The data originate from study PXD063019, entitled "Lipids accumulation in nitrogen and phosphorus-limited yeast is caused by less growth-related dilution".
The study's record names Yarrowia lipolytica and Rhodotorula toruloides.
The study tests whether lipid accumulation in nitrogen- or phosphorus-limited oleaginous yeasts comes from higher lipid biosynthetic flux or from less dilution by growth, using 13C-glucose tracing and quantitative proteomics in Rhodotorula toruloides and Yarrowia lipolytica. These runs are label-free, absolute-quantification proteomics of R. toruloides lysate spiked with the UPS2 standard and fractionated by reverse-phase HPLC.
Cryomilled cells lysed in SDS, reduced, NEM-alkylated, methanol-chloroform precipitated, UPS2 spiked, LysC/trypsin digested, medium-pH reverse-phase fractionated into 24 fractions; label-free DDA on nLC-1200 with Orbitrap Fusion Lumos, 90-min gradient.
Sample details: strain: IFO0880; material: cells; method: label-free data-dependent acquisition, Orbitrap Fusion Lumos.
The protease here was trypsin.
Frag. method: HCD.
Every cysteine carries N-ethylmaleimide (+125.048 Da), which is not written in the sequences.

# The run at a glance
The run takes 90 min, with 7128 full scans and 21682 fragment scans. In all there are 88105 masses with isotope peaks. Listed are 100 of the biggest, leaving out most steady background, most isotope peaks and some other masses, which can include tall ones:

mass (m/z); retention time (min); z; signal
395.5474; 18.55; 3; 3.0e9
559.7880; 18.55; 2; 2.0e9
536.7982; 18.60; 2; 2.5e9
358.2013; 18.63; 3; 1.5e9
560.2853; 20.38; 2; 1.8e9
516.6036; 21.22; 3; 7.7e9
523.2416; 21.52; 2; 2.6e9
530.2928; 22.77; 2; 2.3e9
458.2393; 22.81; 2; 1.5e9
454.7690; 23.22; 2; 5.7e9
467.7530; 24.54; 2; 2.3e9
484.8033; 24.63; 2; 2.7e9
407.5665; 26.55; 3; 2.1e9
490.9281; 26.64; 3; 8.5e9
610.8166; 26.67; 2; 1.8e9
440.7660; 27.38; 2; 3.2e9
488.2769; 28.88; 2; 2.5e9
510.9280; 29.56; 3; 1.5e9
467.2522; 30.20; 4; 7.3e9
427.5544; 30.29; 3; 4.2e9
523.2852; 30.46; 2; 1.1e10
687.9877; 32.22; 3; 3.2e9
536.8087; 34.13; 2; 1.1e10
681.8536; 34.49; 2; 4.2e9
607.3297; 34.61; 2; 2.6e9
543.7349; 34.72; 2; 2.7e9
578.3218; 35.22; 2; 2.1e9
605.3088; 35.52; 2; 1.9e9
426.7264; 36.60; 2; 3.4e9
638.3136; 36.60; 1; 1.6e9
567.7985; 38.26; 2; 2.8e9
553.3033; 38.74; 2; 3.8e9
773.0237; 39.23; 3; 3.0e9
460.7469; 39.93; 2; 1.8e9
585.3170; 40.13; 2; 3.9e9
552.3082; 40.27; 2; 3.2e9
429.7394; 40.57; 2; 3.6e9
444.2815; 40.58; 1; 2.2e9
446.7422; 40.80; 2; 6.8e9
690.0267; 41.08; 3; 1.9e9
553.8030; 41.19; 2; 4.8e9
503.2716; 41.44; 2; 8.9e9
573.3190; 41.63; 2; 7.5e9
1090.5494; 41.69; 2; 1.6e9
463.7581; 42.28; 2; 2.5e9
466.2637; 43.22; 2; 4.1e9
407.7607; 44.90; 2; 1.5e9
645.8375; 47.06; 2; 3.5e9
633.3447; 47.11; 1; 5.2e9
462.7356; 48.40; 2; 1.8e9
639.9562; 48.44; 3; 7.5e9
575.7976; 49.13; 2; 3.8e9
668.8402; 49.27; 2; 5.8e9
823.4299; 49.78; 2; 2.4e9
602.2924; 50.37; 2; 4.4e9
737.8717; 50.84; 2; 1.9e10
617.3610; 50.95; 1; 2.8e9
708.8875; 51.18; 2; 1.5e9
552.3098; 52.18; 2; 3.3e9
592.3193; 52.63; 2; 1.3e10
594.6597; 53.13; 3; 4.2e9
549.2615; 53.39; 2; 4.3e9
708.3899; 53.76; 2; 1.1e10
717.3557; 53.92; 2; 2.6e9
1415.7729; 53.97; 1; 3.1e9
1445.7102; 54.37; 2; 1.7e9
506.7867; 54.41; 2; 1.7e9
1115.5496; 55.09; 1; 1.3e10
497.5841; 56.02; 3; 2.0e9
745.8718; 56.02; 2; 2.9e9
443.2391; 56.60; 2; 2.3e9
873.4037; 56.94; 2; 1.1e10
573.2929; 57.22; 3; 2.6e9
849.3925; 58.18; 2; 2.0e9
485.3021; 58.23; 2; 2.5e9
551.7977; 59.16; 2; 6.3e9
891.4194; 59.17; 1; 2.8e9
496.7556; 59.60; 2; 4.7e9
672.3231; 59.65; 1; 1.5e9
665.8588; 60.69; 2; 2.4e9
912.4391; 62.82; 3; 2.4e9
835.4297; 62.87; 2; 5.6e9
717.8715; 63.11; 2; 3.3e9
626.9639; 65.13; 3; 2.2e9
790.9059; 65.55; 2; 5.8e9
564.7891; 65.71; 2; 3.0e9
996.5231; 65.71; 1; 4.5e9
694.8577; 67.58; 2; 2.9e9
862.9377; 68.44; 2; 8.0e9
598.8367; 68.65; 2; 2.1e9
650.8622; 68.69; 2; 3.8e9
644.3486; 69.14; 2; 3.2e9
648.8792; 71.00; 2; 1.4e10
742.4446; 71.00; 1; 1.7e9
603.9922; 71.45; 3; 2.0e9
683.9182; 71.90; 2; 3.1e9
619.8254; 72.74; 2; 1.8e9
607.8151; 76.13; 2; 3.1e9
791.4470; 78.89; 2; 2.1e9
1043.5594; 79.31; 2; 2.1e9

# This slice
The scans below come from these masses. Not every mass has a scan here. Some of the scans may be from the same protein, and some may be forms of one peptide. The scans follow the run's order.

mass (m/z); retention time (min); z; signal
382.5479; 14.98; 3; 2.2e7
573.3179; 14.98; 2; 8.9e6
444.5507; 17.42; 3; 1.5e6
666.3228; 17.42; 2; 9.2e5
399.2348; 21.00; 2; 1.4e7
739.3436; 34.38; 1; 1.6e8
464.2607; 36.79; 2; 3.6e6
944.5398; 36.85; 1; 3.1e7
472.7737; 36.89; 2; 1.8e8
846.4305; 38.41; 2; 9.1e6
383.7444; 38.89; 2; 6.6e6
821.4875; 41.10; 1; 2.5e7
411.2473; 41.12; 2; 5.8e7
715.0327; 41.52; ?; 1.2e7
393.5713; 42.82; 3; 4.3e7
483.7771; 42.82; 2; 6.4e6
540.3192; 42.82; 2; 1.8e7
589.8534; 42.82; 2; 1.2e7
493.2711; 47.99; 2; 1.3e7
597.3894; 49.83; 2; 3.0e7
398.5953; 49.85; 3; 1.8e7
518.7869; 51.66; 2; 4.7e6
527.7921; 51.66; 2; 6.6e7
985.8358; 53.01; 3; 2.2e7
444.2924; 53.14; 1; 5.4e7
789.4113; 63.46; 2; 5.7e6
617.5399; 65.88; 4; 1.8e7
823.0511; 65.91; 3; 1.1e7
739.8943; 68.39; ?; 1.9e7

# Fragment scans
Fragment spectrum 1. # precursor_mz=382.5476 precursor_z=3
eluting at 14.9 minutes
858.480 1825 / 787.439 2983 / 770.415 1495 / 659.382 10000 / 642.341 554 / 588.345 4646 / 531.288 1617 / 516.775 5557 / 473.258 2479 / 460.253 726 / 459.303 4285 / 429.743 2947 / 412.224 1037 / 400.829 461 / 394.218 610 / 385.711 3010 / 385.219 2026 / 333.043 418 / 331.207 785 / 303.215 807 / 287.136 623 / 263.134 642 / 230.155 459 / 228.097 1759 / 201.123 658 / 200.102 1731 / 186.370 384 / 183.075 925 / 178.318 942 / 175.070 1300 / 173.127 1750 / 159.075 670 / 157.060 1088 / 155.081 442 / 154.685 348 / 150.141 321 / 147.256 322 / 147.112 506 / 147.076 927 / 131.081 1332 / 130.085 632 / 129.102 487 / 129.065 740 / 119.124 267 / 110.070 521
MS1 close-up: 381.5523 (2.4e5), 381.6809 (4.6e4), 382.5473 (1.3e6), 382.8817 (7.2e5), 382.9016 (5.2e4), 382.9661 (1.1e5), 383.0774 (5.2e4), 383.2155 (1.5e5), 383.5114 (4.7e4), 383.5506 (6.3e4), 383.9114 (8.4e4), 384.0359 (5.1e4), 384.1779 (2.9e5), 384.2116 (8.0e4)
Peptide: LSSAQAEGVRK
Reliability: 0.50
Close rivals: ISSAQAEGVRK [0.50]
Source protein: BY PROTMAP: gi|472583907|gb|EMS21523.1| DnaJ family protein [Rhodosporidium toruloides NP11] gi|647400456|emb|CDR45934.1| RHTO0S11e06458g1_1 [Rhodosporidium toruloides] (FGENESH: predicted gene_16.93, A0A0K3CV79)
Fragment annotation, assuming the first:
129.102,y(1)-H2O
130.085,y(1)-NH3
131.081,internal SA-CO
147.076,internal SS-CO
147.112,y(1)
157.060,internal SS-H2O
159.075,internal SA
173.127,a(2)
175.070,internal SS
200.102,internal AQ
201.123,b(2)
230.155,y(4)²⁺
287.136,internal SAQ
303.215,y(2)
385.219,y(7)-H2O²⁺
385.711,y(7)-NH3²⁺
429.743,y(8)²⁺
459.303,y(4)
473.258,y(9)²⁺
516.775,y(10)²⁺
588.345,y(5)
659.382,y(6)
770.415,y(7)-NH3
787.439,y(7)
858.480,y(8)

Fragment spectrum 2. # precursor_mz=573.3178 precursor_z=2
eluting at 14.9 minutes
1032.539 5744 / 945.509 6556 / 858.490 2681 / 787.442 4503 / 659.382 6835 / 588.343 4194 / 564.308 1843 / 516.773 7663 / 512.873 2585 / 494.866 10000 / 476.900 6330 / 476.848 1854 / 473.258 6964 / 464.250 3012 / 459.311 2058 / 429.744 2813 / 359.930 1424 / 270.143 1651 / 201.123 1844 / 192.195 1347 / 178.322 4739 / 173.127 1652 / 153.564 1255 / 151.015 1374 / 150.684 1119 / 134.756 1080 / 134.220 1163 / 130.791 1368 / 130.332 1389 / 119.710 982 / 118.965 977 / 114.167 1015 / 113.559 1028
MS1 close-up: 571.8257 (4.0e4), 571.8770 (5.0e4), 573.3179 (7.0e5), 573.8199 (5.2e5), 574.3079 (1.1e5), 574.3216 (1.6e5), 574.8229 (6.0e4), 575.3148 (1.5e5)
Peptide: LSSAQAEGVRK
Reliability: 0.50
Close rivals: ISSAQAEGVRK [0.50]
Source protein: BY PROTMAP: gi|472583907|gb|EMS21523.1| DnaJ family protein [Rhodosporidium toruloides NP11] gi|647400456|emb|CDR45934.1| RHTO0S11e06458g1_1 [Rhodosporidium toruloides] (FGENESH: predicted gene_16.93, A0A0K3CV79)
Fragment annotation, assuming the first:
173.127,a(2)
201.123,b(2)
270.143,b(3)-H2O
429.744,y(8)²⁺
464.250,y(9)-H2O²⁺
473.258,y(9)²⁺
516.773,y(10)²⁺
564.308,parent-H2O²⁺
588.343,y(5)
659.382,y(6)
787.442,y(7)
945.509,y(9)
1032.539,y(10)

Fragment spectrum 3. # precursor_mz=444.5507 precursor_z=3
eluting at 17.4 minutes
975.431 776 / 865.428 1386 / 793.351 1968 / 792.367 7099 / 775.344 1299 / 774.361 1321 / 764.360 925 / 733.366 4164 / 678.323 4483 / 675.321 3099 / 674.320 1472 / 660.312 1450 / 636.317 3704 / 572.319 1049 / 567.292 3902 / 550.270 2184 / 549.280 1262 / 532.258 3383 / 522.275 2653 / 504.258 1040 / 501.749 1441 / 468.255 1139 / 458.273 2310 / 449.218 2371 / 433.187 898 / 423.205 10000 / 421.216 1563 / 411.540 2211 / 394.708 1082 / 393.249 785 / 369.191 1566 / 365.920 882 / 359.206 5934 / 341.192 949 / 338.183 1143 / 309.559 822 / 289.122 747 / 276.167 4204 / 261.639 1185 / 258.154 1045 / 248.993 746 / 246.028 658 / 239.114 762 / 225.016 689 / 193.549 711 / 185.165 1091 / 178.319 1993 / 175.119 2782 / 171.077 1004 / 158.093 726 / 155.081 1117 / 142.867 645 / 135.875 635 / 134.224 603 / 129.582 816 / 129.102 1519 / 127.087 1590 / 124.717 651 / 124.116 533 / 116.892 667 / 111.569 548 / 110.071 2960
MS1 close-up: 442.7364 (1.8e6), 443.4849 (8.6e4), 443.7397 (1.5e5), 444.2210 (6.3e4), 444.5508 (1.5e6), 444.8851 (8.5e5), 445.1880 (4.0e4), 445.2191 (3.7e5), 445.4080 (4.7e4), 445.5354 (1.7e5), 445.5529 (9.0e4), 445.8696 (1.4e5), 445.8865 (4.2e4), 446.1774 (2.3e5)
Peptide: ESIHTQNVM[Oxidation]TR
Reliability: 0.99
Source protein: glutamate-5-semialdehyde dehydrogenase (Rt10032_c06g3001, A0A511KHQ6)
Fragment annotation:
110.071,immonium H
129.582,y(2)-H2O²⁺
158.093,y(1)-NH3
175.119,y(1)
239.114,internal HT
258.154,y(2)-H2O
261.639,y(4)²⁺
276.167,y(2)
338.183,internal SIH
359.206,y(3)-CH4SO
423.205,y(3)
449.218,b(4)-H2O
458.273,y(4)-CH4SO
501.749,y(8)²⁺
504.258,y(4)-H2O
522.275,y(4)
549.280,y(9)-H2O²⁺
550.270,b(5)-H2O
572.319,y(5)-CH4SO
636.317,y(5)
678.323,b(6)-H2O
764.360,y(6)
792.367,b(7)-H2O
793.351,b(7)-NH3
865.428,y(7)

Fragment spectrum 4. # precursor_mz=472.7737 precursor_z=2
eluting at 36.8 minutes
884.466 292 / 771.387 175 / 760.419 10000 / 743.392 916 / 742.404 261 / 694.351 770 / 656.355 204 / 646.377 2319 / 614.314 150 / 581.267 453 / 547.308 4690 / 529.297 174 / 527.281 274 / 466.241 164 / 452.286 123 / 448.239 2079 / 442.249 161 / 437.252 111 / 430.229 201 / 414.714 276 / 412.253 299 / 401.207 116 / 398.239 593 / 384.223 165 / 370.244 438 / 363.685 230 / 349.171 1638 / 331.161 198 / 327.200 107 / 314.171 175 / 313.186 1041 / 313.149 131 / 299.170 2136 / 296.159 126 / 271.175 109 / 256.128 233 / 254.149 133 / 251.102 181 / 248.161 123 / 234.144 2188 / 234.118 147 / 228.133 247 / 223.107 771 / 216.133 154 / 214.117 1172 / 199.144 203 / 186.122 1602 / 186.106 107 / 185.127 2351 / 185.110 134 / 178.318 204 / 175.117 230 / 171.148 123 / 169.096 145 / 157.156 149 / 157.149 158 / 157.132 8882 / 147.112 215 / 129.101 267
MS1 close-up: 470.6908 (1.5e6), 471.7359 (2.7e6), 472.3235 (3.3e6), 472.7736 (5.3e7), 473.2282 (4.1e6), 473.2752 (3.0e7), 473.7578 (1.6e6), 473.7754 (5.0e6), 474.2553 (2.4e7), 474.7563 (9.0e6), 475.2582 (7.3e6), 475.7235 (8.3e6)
Peptide: AINVVVDSK
Reliability: 0.99
Source protein: glutamate-5-semialdehyde dehydrogenase (Rt10032_c06g3001, A0A511KHQ6)
Fragment annotation:
129.101,y(1)-H2O
147.112,y(1)
157.132,a(2)
171.148,internal VV-CO
185.127,b(2)
186.122,internal NV-CO
199.144,internal VV
214.117,internal NV
216.133,y(2)-H2O
228.133,internal IN
234.144,y(2)
271.175,a(3)
299.170,b(3)
313.186,internal NVV
314.171,internal VVD
327.200,internal INV
331.161,y(3)-H2O
349.171,y(3)
370.244,a(4)
398.239,b(4)
412.253,internal NVVV
430.229,y(4)-H2O
437.252,y(8)²⁺
448.239,y(4)
529.297,y(5)-H2O
547.308,y(5)
646.377,y(6)
742.404,y(7)-H2O
743.392,y(7)-NH3
760.419,y(7)

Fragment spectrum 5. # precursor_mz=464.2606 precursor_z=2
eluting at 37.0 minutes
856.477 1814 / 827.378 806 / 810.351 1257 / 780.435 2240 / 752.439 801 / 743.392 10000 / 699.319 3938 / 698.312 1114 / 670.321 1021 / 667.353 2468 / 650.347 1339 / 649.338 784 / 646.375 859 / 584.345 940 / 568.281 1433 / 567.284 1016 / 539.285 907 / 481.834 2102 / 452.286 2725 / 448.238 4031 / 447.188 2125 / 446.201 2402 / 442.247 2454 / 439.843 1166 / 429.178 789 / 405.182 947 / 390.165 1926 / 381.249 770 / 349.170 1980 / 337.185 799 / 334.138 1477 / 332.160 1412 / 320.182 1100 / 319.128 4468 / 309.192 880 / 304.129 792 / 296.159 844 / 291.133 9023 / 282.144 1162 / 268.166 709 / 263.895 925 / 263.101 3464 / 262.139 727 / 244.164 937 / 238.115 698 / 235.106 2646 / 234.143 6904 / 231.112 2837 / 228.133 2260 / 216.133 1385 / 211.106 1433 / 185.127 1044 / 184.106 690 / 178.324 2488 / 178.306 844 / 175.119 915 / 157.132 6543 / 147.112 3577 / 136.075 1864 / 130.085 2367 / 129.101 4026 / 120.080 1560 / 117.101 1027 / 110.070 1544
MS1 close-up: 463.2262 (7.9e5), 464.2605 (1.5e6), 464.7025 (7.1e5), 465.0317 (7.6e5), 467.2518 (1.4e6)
Relative to scan 4, the neutral mass is about 17.03 Da lighter. Shared peaks include scan 4's b(2), y(1), y(2), y(3), y(4) and y(6). Moved by the same mass: scan 4's b(3) to 282.144, y(7) to 743.392.
Peptide: AIN[Ammonia-loss]VVVDSK
Reliability: 0.90
Source protein: glutamate-5-semialdehyde dehydrogenase (Rt10032_c06g3001, A0A511KHQ6)
Fragment annotation:
129.101,y(1)-H2O
130.085,y(1)-NH3
147.112,y(1)
157.132,a(2)
185.127,b(2)
216.133,y(2)-H2O
234.143,y(2)
282.144,b(3)
296.159,internal N[Ammonia-loss]VV
349.170,y(3)
448.238,y(4)
646.375,y(6)
743.392,y(7)
856.477,y(8)

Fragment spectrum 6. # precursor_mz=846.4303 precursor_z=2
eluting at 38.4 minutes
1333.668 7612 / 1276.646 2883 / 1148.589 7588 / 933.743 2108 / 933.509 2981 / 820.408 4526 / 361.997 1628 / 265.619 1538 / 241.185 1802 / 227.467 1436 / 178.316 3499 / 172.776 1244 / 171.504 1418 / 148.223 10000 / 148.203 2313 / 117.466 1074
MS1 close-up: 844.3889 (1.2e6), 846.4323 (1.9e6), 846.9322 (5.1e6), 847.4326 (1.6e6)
Peptide: SGTIGQGGTISSTVSSPR
Reliability: 0.90
Source protein: Uncharacterized protein (FGENESH: predicted gene_14.268, A0A0K3CQ95)
Fragment annotation:
820.408,y(8)
933.509,y(9)
1148.589,y(12)
1276.646,y(13)
1333.668,b(15)

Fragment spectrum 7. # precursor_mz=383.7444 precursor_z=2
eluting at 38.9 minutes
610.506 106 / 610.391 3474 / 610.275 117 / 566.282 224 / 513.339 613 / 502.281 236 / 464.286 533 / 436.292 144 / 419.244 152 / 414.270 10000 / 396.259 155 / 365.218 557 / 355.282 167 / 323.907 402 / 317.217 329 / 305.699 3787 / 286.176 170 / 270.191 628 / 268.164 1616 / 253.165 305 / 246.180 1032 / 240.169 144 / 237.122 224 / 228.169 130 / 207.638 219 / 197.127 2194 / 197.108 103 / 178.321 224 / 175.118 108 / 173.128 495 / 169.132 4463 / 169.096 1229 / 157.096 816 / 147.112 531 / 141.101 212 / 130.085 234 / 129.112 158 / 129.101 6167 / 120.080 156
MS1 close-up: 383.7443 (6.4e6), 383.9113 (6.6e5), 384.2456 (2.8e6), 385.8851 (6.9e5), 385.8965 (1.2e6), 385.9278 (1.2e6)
Peptide: GVPVPAVK
Reliability: 0.95
Source protein: Enhancer of mRNA-decapping protein 3 (FGENESH: predicted gene_6.145, A0A0K3CFM4)
Fragment annotation:
129.101,a(2)
130.085,y(1)-NH3
141.101,internal PA-CO
147.112,y(1)
157.096,b(2)
169.096,internal PA
169.132,internal VP-CO
197.127,internal VP
207.638,y(4)²⁺
228.169,y(2)-H2O
246.180,y(2)
268.164,internal VPA
305.699,y(6)²⁺
317.217,y(3)
365.218,internal PVPA
396.259,y(4)-H2O
414.270,y(4)
464.286,internal PVPAV
513.339,y(5)
610.391,y(6)

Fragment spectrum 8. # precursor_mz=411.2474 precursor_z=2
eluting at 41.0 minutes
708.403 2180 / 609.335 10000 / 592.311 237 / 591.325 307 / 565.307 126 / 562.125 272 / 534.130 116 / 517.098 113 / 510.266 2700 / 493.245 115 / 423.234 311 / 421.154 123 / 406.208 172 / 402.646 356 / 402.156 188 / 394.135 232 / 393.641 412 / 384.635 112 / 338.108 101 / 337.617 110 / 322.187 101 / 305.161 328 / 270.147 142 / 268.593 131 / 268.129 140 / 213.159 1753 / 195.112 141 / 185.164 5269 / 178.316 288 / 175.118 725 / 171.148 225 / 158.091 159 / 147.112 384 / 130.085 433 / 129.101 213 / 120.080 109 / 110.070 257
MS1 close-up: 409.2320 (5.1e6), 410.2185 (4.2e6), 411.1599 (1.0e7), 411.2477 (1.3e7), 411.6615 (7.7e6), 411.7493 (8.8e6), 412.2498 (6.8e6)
Peptide: IVVSTFR
Reliability: 0.99
Source protein: Uncharacterized protein (FGENESH: predicted gene_14.268, A0A0K3CQ95)
Fragment annotation:
120.080,immonium F
158.091,y(1)-NH3
175.118,y(1)
185.164,a(2)
213.159,b(2)
305.161,y(2)-NH3
322.187,y(2)
406.208,y(3)-NH3
423.234,y(3)
493.245,y(4)-NH3
510.266,y(4)
591.325,y(5)-H2O
592.311,y(5)-NH3
609.335,y(5)
708.403,y(6)

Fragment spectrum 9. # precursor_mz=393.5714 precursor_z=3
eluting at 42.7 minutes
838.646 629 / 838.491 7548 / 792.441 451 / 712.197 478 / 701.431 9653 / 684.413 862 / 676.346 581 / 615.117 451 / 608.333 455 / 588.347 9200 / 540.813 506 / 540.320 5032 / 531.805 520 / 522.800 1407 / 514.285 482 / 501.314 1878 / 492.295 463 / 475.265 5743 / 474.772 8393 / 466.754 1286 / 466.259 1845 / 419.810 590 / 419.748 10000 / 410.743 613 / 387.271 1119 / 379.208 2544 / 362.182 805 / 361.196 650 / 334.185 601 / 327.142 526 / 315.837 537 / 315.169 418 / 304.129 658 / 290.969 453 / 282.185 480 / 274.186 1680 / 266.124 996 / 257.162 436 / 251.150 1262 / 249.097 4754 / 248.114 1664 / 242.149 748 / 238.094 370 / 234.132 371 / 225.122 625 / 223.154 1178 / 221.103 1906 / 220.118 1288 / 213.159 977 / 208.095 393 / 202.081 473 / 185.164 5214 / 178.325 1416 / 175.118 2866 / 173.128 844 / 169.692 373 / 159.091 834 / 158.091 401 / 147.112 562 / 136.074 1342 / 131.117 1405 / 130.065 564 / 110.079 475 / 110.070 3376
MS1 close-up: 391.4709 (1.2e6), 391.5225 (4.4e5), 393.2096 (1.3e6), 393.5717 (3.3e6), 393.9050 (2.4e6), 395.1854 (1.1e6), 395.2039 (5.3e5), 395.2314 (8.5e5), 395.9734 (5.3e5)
Peptide: VLQHLSNLVR
Reliability: 0.99
Source protein: Uncharacterized protein (FGENESH: predicted gene_14.268, A0A0K3CQ95)
Fragment annotation:
110.070,immonium H
158.091,y(1)-NH3
175.118,y(1)
185.164,a(2)
202.081,internal SN
213.159,b(2)
223.154,internal HL-CO
242.149,internal LQ
251.150,internal HL
257.162,y(2)-NH3
266.124,internal QH
274.186,y(2)
315.169,internal LSN
379.208,internal LQH
387.271,y(3)
410.743,y(7)-H2O²⁺
419.748,y(7)²⁺
474.772,y(8)-H2O²⁺
475.265,y(8)-NH3²⁺
492.295,internal LQHL
501.314,y(4)
531.805,y(9)-NH3²⁺
540.320,y(9)²⁺
588.347,y(5)
684.413,y(6)-NH3
701.431,y(6)
792.441,b(7)
838.491,y(7)

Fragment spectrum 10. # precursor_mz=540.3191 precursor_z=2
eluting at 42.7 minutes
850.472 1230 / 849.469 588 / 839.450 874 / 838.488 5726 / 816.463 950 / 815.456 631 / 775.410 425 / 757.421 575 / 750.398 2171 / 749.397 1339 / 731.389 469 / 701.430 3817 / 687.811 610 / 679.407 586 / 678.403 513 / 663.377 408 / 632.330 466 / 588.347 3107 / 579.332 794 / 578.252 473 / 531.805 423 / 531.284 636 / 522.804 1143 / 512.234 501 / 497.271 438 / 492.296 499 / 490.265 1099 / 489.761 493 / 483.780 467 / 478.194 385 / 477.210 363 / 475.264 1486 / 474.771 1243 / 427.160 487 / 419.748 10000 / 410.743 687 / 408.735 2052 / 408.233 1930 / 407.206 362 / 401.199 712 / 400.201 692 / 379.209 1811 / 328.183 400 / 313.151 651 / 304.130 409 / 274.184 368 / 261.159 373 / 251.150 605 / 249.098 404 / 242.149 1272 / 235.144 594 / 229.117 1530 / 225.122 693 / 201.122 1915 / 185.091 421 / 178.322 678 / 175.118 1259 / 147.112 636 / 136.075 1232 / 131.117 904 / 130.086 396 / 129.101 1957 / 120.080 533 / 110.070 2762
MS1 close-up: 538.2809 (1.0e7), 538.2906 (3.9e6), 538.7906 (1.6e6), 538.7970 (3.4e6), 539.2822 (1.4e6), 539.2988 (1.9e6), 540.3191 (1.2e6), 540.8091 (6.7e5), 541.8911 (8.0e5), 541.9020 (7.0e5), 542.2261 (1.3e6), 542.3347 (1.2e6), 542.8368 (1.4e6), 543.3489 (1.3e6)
Compared with scan 9, the neutral mass is about 99.07 Da lighter. The two peak together, so the shorter may have broken off the longer in the ion source. Shared peaks include scan 9's y(1), y(2), y(5), y(6), y(7) and y(7)²⁺.
Peptide: LQHLSNLVR
Reliability: 0.99
Source protein: Uncharacterized protein (FGENESH: predicted gene_14.268, A0A0K3CQ95)
Fragment annotation:
110.070,immonium H
175.118,y(1)
201.122,internal LS
225.122,b(2)-NH3
242.149,b(2)
251.150,internal HL
274.184,y(2)
379.209,b(3)
410.743,y(7)-H2O²⁺
419.748,y(7)²⁺
474.771,y(8)-H2O²⁺
475.264,b(4)-NH3
483.780,y(8)²⁺
492.296,b(4)
531.805,parent-NH3²⁺
579.332,b(5)
588.347,y(5)
701.430,y(6)
838.488,y(7)

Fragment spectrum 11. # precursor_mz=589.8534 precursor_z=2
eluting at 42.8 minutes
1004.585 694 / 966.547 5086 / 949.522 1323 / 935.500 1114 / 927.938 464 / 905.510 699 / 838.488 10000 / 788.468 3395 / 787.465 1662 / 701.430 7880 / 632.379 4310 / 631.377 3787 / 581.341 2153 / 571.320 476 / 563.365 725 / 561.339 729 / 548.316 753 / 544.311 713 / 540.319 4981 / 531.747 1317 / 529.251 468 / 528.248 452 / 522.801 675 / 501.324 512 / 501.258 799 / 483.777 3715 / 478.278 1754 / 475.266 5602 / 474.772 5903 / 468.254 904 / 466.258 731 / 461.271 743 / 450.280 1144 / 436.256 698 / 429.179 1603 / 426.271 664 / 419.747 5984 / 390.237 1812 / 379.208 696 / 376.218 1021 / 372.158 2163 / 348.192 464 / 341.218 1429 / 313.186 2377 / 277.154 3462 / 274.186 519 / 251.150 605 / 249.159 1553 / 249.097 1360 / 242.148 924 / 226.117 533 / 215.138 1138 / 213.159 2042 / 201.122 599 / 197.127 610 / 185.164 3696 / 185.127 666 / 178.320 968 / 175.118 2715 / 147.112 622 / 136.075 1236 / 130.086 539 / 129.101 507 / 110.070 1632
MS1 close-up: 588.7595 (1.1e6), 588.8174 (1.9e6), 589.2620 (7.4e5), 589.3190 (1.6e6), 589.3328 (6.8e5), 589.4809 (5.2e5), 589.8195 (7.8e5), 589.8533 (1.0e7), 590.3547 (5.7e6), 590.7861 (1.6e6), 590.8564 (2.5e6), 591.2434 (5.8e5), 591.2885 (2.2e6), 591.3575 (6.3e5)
The same neutral mass as scan 9, in a different charge state and at about the same time. Recurring here: that scan's b(2), y(1), y(2), y(6), y(7), y(7)²⁺ and y(9)²⁺.
Peptide: VLQHLSNLVR
Reliability: 0.99
Source protein: Uncharacterized protein (FGENESH: predicted gene_14.268, A0A0K3CQ95)
Fragment annotation:
110.070,immonium H
175.118,y(1)
185.164,a(2)
201.122,internal LS
213.159,b(2)
242.148,internal LQ
251.150,internal HL
274.186,y(2)
341.218,b(3)
379.208,internal LQH
419.747,y(7)²⁺
450.280,a(4)
474.772,y(8)-H2O²⁺
475.266,y(8)-NH3²⁺
478.278,b(4)
483.777,y(8)²⁺
540.319,y(9)²⁺
571.320,y(5)-NH3
581.341,parent-NH3²⁺
701.430,y(6)
838.488,y(7)
905.510,b(8)
949.522,y(8)-NH3
966.547,y(8)
1004.585,b(9)

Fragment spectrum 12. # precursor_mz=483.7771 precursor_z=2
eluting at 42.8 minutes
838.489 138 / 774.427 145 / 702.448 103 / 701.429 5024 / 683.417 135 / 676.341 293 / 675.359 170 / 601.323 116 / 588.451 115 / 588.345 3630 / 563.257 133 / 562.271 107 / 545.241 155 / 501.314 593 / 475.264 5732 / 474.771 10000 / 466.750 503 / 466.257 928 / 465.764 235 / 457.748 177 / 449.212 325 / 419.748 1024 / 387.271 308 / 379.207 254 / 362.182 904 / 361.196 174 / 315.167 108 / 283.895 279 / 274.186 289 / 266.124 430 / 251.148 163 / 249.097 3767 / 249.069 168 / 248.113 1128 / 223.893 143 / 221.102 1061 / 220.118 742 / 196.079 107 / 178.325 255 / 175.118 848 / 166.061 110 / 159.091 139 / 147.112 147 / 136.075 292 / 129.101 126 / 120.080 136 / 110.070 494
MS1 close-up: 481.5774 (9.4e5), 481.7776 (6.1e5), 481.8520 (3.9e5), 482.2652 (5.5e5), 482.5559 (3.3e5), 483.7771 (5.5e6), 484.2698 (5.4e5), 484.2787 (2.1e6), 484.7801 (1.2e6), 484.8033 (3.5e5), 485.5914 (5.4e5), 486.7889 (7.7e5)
Relative to scan 10, this peptide measures about 113.08 Da lighter. The two peak together, so the shorter may have broken off the longer in the ion source. Shared peaks include that scan's y(1), y(2), y(5), y(6), y(7) and y(7)²⁺. Shifted by that mass: scan 10's b(3) to 266.124 (b(2) here), b(4) to 379.207 (b(3) here).
Peptide: QHLSNLVR
Reliability: 0.99
Source protein: Uncharacterized protein (FGENESH: predicted gene_14.268, A0A0K3CQ95)
Fragment annotation:
110.070,immonium H
175.118,y(1)
248.113,b(2)-H2O
249.097,b(2)-NH3
251.148,internal HL
266.124,b(2)
274.186,y(2)
315.167,internal LSN
361.196,b(3)-H2O
362.182,b(3)-NH3
379.207,b(3)
387.271,y(3)
419.748,y(7)²⁺
449.212,b(4)-NH3
474.771,parent-H2O²⁺
475.264,parent-NH3²⁺
501.314,y(4)
562.271,b(5)-H2O
563.257,b(5)-NH3
588.345,y(5)
675.359,b(6)-H2O
676.341,b(6)-NH3
683.417,y(6)-H2O
701.429,y(6)
774.427,b(7)-H2O
838.489,y(7)

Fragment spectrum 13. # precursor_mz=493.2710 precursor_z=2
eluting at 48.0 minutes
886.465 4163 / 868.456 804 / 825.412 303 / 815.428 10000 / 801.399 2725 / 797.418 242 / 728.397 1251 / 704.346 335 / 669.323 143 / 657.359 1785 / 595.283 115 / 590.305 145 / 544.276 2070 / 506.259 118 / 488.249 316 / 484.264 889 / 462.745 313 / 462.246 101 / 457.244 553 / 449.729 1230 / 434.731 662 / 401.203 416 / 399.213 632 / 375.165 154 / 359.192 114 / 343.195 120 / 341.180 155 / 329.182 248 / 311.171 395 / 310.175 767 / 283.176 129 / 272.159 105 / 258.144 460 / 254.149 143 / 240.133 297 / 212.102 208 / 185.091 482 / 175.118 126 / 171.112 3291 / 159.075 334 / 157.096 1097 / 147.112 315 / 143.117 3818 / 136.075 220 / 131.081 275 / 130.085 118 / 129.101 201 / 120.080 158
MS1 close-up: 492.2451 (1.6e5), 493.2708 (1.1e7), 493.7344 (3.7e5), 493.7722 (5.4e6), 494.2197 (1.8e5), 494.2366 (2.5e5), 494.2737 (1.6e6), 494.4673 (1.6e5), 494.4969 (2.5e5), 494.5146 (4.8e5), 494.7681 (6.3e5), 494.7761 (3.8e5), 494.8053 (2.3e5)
Peptide: VASAISFYK
Reliability: 0.99
Source protein: RHTO0S09e03114g1_1 (RHTO0S_09e03114g, A0A061BBQ2)
Fragment annotation:
120.080,immonium F
129.101,y(1)-H2O
130.085,y(1)-NH3
131.081,internal AS-CO
136.075,immonium Y
143.117,a(2)
147.112,y(1)
159.075,internal AS
171.112,b(2)
240.133,b(3)-H2O
254.149,internal SAI-H2O
258.144,b(3)
272.159,internal SAI
310.175,y(2)
311.171,b(4)-H2O
329.182,b(4)
343.195,internal ASAI
359.192,internal SAIS
399.213,y(7)-H2O²⁺
434.731,y(8)-H2O²⁺
457.244,y(3)
484.264,parent-H2O²⁺
544.276,y(4)
657.359,y(5)
728.397,y(6)
797.418,y(7)-H2O
815.428,y(7)
868.456,y(8)-H2O
886.465,y(8)

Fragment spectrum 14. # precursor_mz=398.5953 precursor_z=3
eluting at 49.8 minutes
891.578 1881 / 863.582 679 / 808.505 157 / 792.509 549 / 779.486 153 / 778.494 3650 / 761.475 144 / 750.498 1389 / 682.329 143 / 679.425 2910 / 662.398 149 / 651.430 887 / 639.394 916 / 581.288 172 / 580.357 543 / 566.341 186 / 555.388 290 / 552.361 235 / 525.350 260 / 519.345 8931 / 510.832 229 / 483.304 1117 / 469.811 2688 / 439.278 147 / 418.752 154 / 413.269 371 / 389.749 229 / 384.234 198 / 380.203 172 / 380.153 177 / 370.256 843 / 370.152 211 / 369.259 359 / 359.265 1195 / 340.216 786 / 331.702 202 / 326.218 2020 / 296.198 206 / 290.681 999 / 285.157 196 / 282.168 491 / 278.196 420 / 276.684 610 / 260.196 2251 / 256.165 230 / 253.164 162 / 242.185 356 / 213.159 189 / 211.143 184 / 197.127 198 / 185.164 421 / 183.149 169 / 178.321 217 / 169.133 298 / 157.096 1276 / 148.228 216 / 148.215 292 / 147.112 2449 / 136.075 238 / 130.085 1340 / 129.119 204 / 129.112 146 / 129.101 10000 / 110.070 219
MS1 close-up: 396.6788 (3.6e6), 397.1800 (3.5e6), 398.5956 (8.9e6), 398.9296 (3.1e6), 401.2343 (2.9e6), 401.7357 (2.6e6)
Peptide: GVVLRNPVVLK
Reliability: 0.99
Source protein: glutamate-5-semialdehyde dehydrogenase (Rt10032_c06g3001, A0A511KHQ6)
Fragment annotation:
129.101,a(2)
129.112,immonium R
130.085,y(1)-NH3
147.112,y(1)
157.096,b(2)
169.133,internal PV-CO
185.164,internal VL-CO
197.127,internal PV
213.159,internal VL
242.185,y(2)-H2O
256.165,b(3)
260.196,y(2)
278.196,y(5)²⁺
296.198,internal PVV
359.265,y(3)
369.259,internal VLR
384.234,internal LRN
413.269,y(7)²⁺
469.811,y(8)²⁺
483.304,internal VLRN
510.832,y(9)-NH3²⁺
519.345,y(9)²⁺
525.350,b(5)
555.388,y(5)
639.394,b(6)
808.505,y(7)-NH3

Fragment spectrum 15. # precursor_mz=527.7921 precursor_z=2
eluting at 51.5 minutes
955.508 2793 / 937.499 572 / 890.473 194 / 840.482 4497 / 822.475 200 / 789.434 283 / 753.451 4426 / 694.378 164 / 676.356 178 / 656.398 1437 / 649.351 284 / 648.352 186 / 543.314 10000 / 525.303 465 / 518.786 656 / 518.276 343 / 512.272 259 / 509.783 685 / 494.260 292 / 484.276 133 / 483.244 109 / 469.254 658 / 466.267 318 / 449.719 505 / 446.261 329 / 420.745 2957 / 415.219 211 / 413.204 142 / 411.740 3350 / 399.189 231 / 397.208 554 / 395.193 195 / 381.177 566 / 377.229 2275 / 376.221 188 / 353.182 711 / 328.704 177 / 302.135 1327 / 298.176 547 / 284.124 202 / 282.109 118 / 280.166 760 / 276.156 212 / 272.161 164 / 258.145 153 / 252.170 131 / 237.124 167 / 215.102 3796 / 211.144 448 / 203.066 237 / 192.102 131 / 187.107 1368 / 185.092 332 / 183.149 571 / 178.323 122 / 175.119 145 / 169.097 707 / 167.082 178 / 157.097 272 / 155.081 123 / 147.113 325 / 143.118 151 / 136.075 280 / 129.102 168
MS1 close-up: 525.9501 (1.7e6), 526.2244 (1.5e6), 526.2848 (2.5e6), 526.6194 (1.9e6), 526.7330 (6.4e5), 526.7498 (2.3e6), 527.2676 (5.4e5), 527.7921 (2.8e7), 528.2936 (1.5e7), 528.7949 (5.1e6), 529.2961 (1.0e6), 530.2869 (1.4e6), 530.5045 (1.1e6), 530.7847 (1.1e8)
Peptide: VDSPIPGLEK
Reliability: 0.99
Source protein: glutamate-5-semialdehyde dehydrogenase (Rt10032_c06g3001, A0A511KHQ6)
Fragment annotation:
129.102,y(1)-H2O
147.113,y(1)
155.081,internal PG
157.097,internal SP-CO
167.082,internal SP-H2O
183.149,internal PI-CO
185.092,internal SP
187.107,a(2)
203.066,internal DS
211.144,internal PI
215.102,b(2)
258.145,y(2)-H2O
272.161,y(5)²⁺
276.156,y(2)
280.166,internal SPI-H2O
284.124,b(3)-H2O
298.176,internal SPI
302.135,b(3)
328.704,y(6)²⁺
377.229,y(7)²⁺
381.177,b(4)-H2O
397.208,internal PGLE
399.189,b(4)
411.740,y(8)-H2O²⁺
413.204,internal DSPI
420.745,y(8)²⁺
446.261,y(4)
469.254,y(9)-H2O²⁺
484.276,a(5)
494.260,b(5)-H2O
512.272,b(5)
518.786,parent-H2O²⁺
525.303,y(5)-H2O
543.314,y(5)
656.398,y(6)
753.451,y(7)
822.475,y(8)-H2O
840.482,y(8)
937.499,y(9)-H2O
955.508,y(9)

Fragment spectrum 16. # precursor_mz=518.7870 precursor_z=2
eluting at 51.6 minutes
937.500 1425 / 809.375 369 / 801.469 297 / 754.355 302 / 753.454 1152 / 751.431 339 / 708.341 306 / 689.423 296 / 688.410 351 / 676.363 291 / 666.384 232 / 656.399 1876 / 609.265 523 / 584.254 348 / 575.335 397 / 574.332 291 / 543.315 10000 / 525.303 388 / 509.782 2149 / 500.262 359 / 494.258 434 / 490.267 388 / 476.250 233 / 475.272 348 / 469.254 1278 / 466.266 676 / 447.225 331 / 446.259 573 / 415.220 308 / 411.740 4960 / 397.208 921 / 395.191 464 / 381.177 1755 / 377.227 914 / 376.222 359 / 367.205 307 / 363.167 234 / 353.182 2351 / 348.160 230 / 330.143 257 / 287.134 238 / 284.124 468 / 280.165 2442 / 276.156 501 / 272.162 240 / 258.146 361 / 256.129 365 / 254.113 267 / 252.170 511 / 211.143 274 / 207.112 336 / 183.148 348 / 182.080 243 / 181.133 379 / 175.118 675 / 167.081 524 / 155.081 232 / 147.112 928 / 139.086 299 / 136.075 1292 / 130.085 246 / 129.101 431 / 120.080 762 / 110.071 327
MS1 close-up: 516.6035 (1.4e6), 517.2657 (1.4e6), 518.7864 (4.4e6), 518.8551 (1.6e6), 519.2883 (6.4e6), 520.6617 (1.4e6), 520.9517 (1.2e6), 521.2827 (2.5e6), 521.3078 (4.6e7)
Compared with scan 15, the neutral mass is about 18.01 Da lighter. Recurring here: scan 15's y(1), y(2), y(4), y(5), y(5)²⁺, y(6), y(7) and y(7)²⁺. Moved by the same mass, divided by the ion's charge: that scan's b(3) to 284.124, b(4) to 381.177, b(5) to 494.258, y(8)²⁺ to 411.740, y(9) to 937.500.
Peptide: VDS[Dehydrated]PIPGLEK
Reliability: 0.70
Close rivals: VD[Dehydrated]SPIPGLEK [0.20]
Source protein: glutamate-5-semialdehyde dehydrogenase (Rt10032_c06g3001, A0A511KHQ6)
Fragment annotation, assuming the first:
129.101,y(1)-H2O
130.085,y(1)-NH3
139.086,internal S[Dehydrated]P-CO
147.112,y(1)
155.081,internal PG
167.081,internal S[Dehydrated]P
183.148,internal PI-CO
211.143,internal PI
256.129,a(3)
258.146,y(2)-H2O
272.162,y(5)²⁺
276.156,y(2)
280.165,internal S[Dehydrated]PI
284.124,b(3)
353.182,a(4)
363.167,b(4)-H2O
377.227,y(7)²⁺
381.177,b(4)
395.191,internal DS[Dehydrated]PI
397.208,internal PGLE
411.740,y(8)²⁺
446.259,y(4)
466.266,a(5)
469.254,y(9)²⁺
476.250,b(5)-H2O
494.258,b(5)
509.782,parent-H2O²⁺
525.303,y(5)-H2O
543.315,y(5)
656.399,y(6)
753.454,y(7)
937.500,y(9)

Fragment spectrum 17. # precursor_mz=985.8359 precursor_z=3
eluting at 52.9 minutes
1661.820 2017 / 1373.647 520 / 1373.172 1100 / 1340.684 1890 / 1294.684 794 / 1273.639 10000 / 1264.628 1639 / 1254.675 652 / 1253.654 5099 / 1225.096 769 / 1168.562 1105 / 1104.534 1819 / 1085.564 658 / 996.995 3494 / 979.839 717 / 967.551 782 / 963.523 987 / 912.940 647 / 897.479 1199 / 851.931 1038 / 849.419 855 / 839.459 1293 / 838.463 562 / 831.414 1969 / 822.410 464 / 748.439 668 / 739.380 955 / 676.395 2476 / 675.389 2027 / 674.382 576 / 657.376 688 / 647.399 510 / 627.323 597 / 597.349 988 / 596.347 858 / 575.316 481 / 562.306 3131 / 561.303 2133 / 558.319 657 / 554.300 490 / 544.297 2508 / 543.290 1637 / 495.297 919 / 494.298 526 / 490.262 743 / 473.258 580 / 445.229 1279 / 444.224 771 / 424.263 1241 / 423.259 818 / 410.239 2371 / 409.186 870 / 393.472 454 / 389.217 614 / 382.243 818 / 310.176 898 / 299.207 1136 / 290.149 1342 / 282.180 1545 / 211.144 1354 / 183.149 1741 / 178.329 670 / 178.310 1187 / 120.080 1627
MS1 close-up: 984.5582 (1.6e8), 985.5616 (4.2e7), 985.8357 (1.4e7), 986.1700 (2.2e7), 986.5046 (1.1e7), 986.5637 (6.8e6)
Peptide: PLAQPLQSQPAYPSHSPATSPSPLSGSPR
Reliability: 0.99
Source protein: Enhancer of mRNA-decapping protein 3 (FGENESH: predicted gene_6.145, A0A0K3CFM4)
Fragment annotation:
183.149,a(2)
211.144,b(2)
282.180,b(3)
382.243,a(4)
409.186,internal PSHS
410.239,b(4)
490.262,b(5)-NH3
543.290,y(11)²⁺
627.323,y(13)²⁺
739.380,y(15)²⁺
748.439,b(7)
822.410,y(17)-H2O²⁺
831.414,y(17)²⁺
851.931,b(16)²⁺
897.479,y(9)
912.940,y(18)²⁺
963.523,b(9)
979.839,parent-H2O³⁺
996.995,y(20)²⁺
1085.564,y(11)
1104.534,y(22)²⁺
1168.562,y(23)²⁺
1225.096,y(24)²⁺
1253.654,y(13)
1264.628,y(25)-H2O²⁺
1273.639,y(25)²⁺
1294.684,b(12)
1340.684,y(14)
1373.172,y(27)²⁺
1661.820,y(17)

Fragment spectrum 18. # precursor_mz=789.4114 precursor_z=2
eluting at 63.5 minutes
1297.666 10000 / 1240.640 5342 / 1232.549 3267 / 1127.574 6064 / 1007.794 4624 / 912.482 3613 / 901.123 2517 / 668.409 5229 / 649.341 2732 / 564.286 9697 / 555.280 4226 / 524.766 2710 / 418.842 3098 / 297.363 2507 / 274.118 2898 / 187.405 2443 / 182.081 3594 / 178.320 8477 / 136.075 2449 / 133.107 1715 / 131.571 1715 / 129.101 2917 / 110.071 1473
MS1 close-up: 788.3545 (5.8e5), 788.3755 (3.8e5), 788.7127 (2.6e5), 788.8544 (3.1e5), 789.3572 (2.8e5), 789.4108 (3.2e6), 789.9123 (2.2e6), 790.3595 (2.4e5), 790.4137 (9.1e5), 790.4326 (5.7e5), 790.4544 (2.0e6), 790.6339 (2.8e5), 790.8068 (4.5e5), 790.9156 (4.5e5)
Peptide: RAVELVDENTIGVY
Reliability: 0.90
Source protein: Glutamate decarboxylase (AAT19DRAFT_9435, A0A2T0A260)
Fragment annotation:
136.075,immonium Y
182.081,y(1)
555.280,b(10)-H2O²⁺
564.286,b(10)²⁺
649.341,b(12)²⁺
668.409,b(6)
912.482,b(8)
1127.574,b(10)
1240.640,b(11)
1297.666,b(12)

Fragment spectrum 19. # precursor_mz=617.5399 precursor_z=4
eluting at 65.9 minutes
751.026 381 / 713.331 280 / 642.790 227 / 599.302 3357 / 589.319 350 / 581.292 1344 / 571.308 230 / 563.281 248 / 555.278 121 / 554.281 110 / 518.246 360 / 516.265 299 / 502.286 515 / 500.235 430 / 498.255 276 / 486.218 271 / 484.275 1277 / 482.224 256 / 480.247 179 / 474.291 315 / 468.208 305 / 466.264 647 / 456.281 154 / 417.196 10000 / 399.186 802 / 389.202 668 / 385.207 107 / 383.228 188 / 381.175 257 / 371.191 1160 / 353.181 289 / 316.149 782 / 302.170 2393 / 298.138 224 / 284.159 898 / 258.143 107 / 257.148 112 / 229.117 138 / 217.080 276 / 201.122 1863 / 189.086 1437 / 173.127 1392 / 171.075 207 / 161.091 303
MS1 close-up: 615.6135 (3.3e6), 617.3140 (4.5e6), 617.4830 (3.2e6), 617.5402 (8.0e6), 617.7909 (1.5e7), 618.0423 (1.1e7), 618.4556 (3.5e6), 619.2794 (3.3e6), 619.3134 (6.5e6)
Peptide: SELATGHLTWSPPHTNDDFWR
Reliability: 0.60
Source protein: Uncharacterized protein (FGENESH: predicted gene_14.268, A0A0K3CQ95), if the peptide is right
Fragment annotation:
189.086,a(2)
217.080,b(2)
302.170,a(3)
468.208,y(7)-H2O²⁺
642.790,y(10)²⁺
713.331,y(18)³⁺
751.026,y(19)³⁺

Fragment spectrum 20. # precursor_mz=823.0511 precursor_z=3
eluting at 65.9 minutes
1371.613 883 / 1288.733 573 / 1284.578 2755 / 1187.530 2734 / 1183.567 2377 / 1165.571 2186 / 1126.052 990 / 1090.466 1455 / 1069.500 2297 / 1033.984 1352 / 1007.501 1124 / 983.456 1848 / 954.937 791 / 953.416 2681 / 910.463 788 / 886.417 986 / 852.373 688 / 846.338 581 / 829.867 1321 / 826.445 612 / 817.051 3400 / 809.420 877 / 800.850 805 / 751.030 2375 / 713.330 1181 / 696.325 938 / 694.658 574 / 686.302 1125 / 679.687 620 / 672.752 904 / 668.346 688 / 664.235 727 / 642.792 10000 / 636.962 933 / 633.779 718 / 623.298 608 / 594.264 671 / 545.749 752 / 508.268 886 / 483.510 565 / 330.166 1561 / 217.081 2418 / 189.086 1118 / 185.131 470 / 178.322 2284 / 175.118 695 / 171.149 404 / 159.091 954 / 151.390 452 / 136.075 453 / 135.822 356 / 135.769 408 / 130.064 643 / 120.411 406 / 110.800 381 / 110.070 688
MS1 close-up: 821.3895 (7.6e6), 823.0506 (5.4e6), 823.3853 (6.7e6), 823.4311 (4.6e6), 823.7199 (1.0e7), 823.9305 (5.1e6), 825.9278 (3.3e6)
Peptide: SELATGHLTWSPPHTNDDFWR
Reliability: 0.99
Source protein: Uncharacterized protein (FGENESH: predicted gene_14.268, A0A0K3CQ95)
Fragment annotation:
110.070,immonium H
159.091,immonium W
175.118,y(1)
189.086,a(2)
217.081,b(2)
330.166,b(3)
508.268,y(3)
545.749,y(8)²⁺
594.264,y(9)²⁺
623.298,y(4)
633.779,y(10)-H2O²⁺
642.792,y(10)²⁺
686.302,y(11)²⁺
696.325,b(7)
713.330,y(18)³⁺
751.030,y(19)³⁺
809.420,b(8)
817.051,parent-H2O³⁺
829.867,y(13)²⁺
852.373,y(6)
886.417,y(14)²⁺
910.463,b(9)
953.416,y(7)
954.937,y(15)²⁺
983.456,y(16)²⁺
1033.984,y(17)²⁺
1069.500,y(18)²⁺
1090.466,y(8)
1126.052,y(19)²⁺
1165.571,b(11)-H2O
1183.567,b(11)
1187.530,y(9)
1284.578,y(10)
1371.613,y(11)

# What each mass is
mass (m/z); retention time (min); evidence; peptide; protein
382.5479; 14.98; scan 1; LSSAQAEGVRK (I or L uncertain); BY PROTMAP: gi|472583907|gb|EMS21523.1| DnaJ family protein [Rhodosporidium toruloides NP11] gi|647400456|emb|CDR45934.1| RHTO0S11e06458g1_1 [Rhodosporidium toruloides] (A0A0K3CV79)
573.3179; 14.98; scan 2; LSSAQAEGVRK (I or L uncertain); BY PROTMAP: gi|472583907|gb|EMS21523.1| DnaJ family protein [Rhodosporidium toruloides NP11] gi|647400456|emb|CDR45934.1| RHTO0S11e06458g1_1 [Rhodosporidium toruloides] (A0A0K3CV79)
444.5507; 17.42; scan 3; ESIHTQNVM[Oxidation]TR; glutamate-5-semialdehyde dehydrogenase (A0A511KHQ6)
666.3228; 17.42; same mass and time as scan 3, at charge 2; ESIHTQNVM[Oxidation]TR; glutamate-5-semialdehyde dehydrogenase (A0A511KHQ6)
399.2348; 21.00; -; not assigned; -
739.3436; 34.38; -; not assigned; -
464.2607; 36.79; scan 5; AIN[Ammonia-loss]VVVDSK; glutamate-5-semialdehyde dehydrogenase (A0A511KHQ6)
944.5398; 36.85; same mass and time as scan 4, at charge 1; AINVVVDSK; glutamate-5-semialdehyde dehydrogenase (A0A511KHQ6)
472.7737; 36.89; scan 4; AINVVVDSK; glutamate-5-semialdehyde dehydrogenase (A0A511KHQ6)
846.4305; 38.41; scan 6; SGTIGQGGTISSTVSSPR; Uncharacterized protein (A0A0K3CQ95)
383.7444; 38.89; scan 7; GVPVPAVK; Enhancer of mRNA-decapping protein 3 (A0A0K3CFM4)
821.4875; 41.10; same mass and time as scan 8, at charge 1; IVVSTFR; Uncharacterized protein (A0A0K3CQ95)
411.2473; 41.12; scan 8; IVVSTFR; Uncharacterized protein (A0A0K3CQ95)
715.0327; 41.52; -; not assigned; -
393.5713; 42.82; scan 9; VLQHLSNLVR; Uncharacterized protein (A0A0K3CQ95)
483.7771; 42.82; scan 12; QHLSNLVR; Uncharacterized protein (A0A0K3CQ95)
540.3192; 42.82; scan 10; LQHLSNLVR; Uncharacterized protein (A0A0K3CQ95)
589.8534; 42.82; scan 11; VLQHLSNLVR; Uncharacterized protein (A0A0K3CQ95)
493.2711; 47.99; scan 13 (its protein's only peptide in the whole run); VASAISFYK; RHTO0S09e03114g1_1 (A0A061BBQ2) (rests on one peptide)
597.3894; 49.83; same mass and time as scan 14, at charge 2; GVVLRNPVVLK; glutamate-5-semialdehyde dehydrogenase (A0A511KHQ6)
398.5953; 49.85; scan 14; GVVLRNPVVLK; glutamate-5-semialdehyde dehydrogenase (A0A511KHQ6)
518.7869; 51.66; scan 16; VDS[Dehydrated]PIPGLEK (site uncertain); glutamate-5-semialdehyde dehydrogenase (A0A511KHQ6)
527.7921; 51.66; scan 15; VDSPIPGLEK; glutamate-5-semialdehyde dehydrogenase (A0A511KHQ6)
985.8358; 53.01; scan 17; PLAQPLQSQPAYPSHSPATSPSPLSGSPR; Enhancer of mRNA-decapping protein 3 (A0A0K3CFM4)
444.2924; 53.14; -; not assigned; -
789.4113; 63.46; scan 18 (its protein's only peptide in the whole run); RAVELVDENTIGVY; Glutamate decarboxylase (A0A2T0A260) (rests on one peptide)
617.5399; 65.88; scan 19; SELATGHLTWSPPHTNDDFWR (uncertain); Uncharacterized protein (A0A0K3CQ95), if the peptide is right
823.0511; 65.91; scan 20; SELATGHLTWSPPHTNDDFWR; Uncharacterized protein (A0A0K3CQ95)
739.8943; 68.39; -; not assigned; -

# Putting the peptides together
- Scans 3, 4, 5, 14, 15 and 16: 4 peptides of glutamate-5-semialdehyde dehydrogenase (Rt10032_c06g3001, A0A511KHQ6). These scans cover residues 94-103, 504-514, 1047-1057 and 1136-1144 of its 1348 residues.
- Scans 6, 8, 9, 10, 11, 12 and 20: 6 peptides of Uncharacterized protein (FGENESH: predicted gene_14.268, A0A0K3CQ95). These scans cover residues 148-157, 260-266, 328-348 and 1188-1205 of its 2058 residues. Scan 19 may belong here too.
- Scans 7 and 17: 2 peptides of Enhancer of mRNA-decapping protein 3 (FGENESH: predicted gene_6.145, A0A0K3CFM4). These scans cover residues 95-123 and 288-295 of its 560 residues.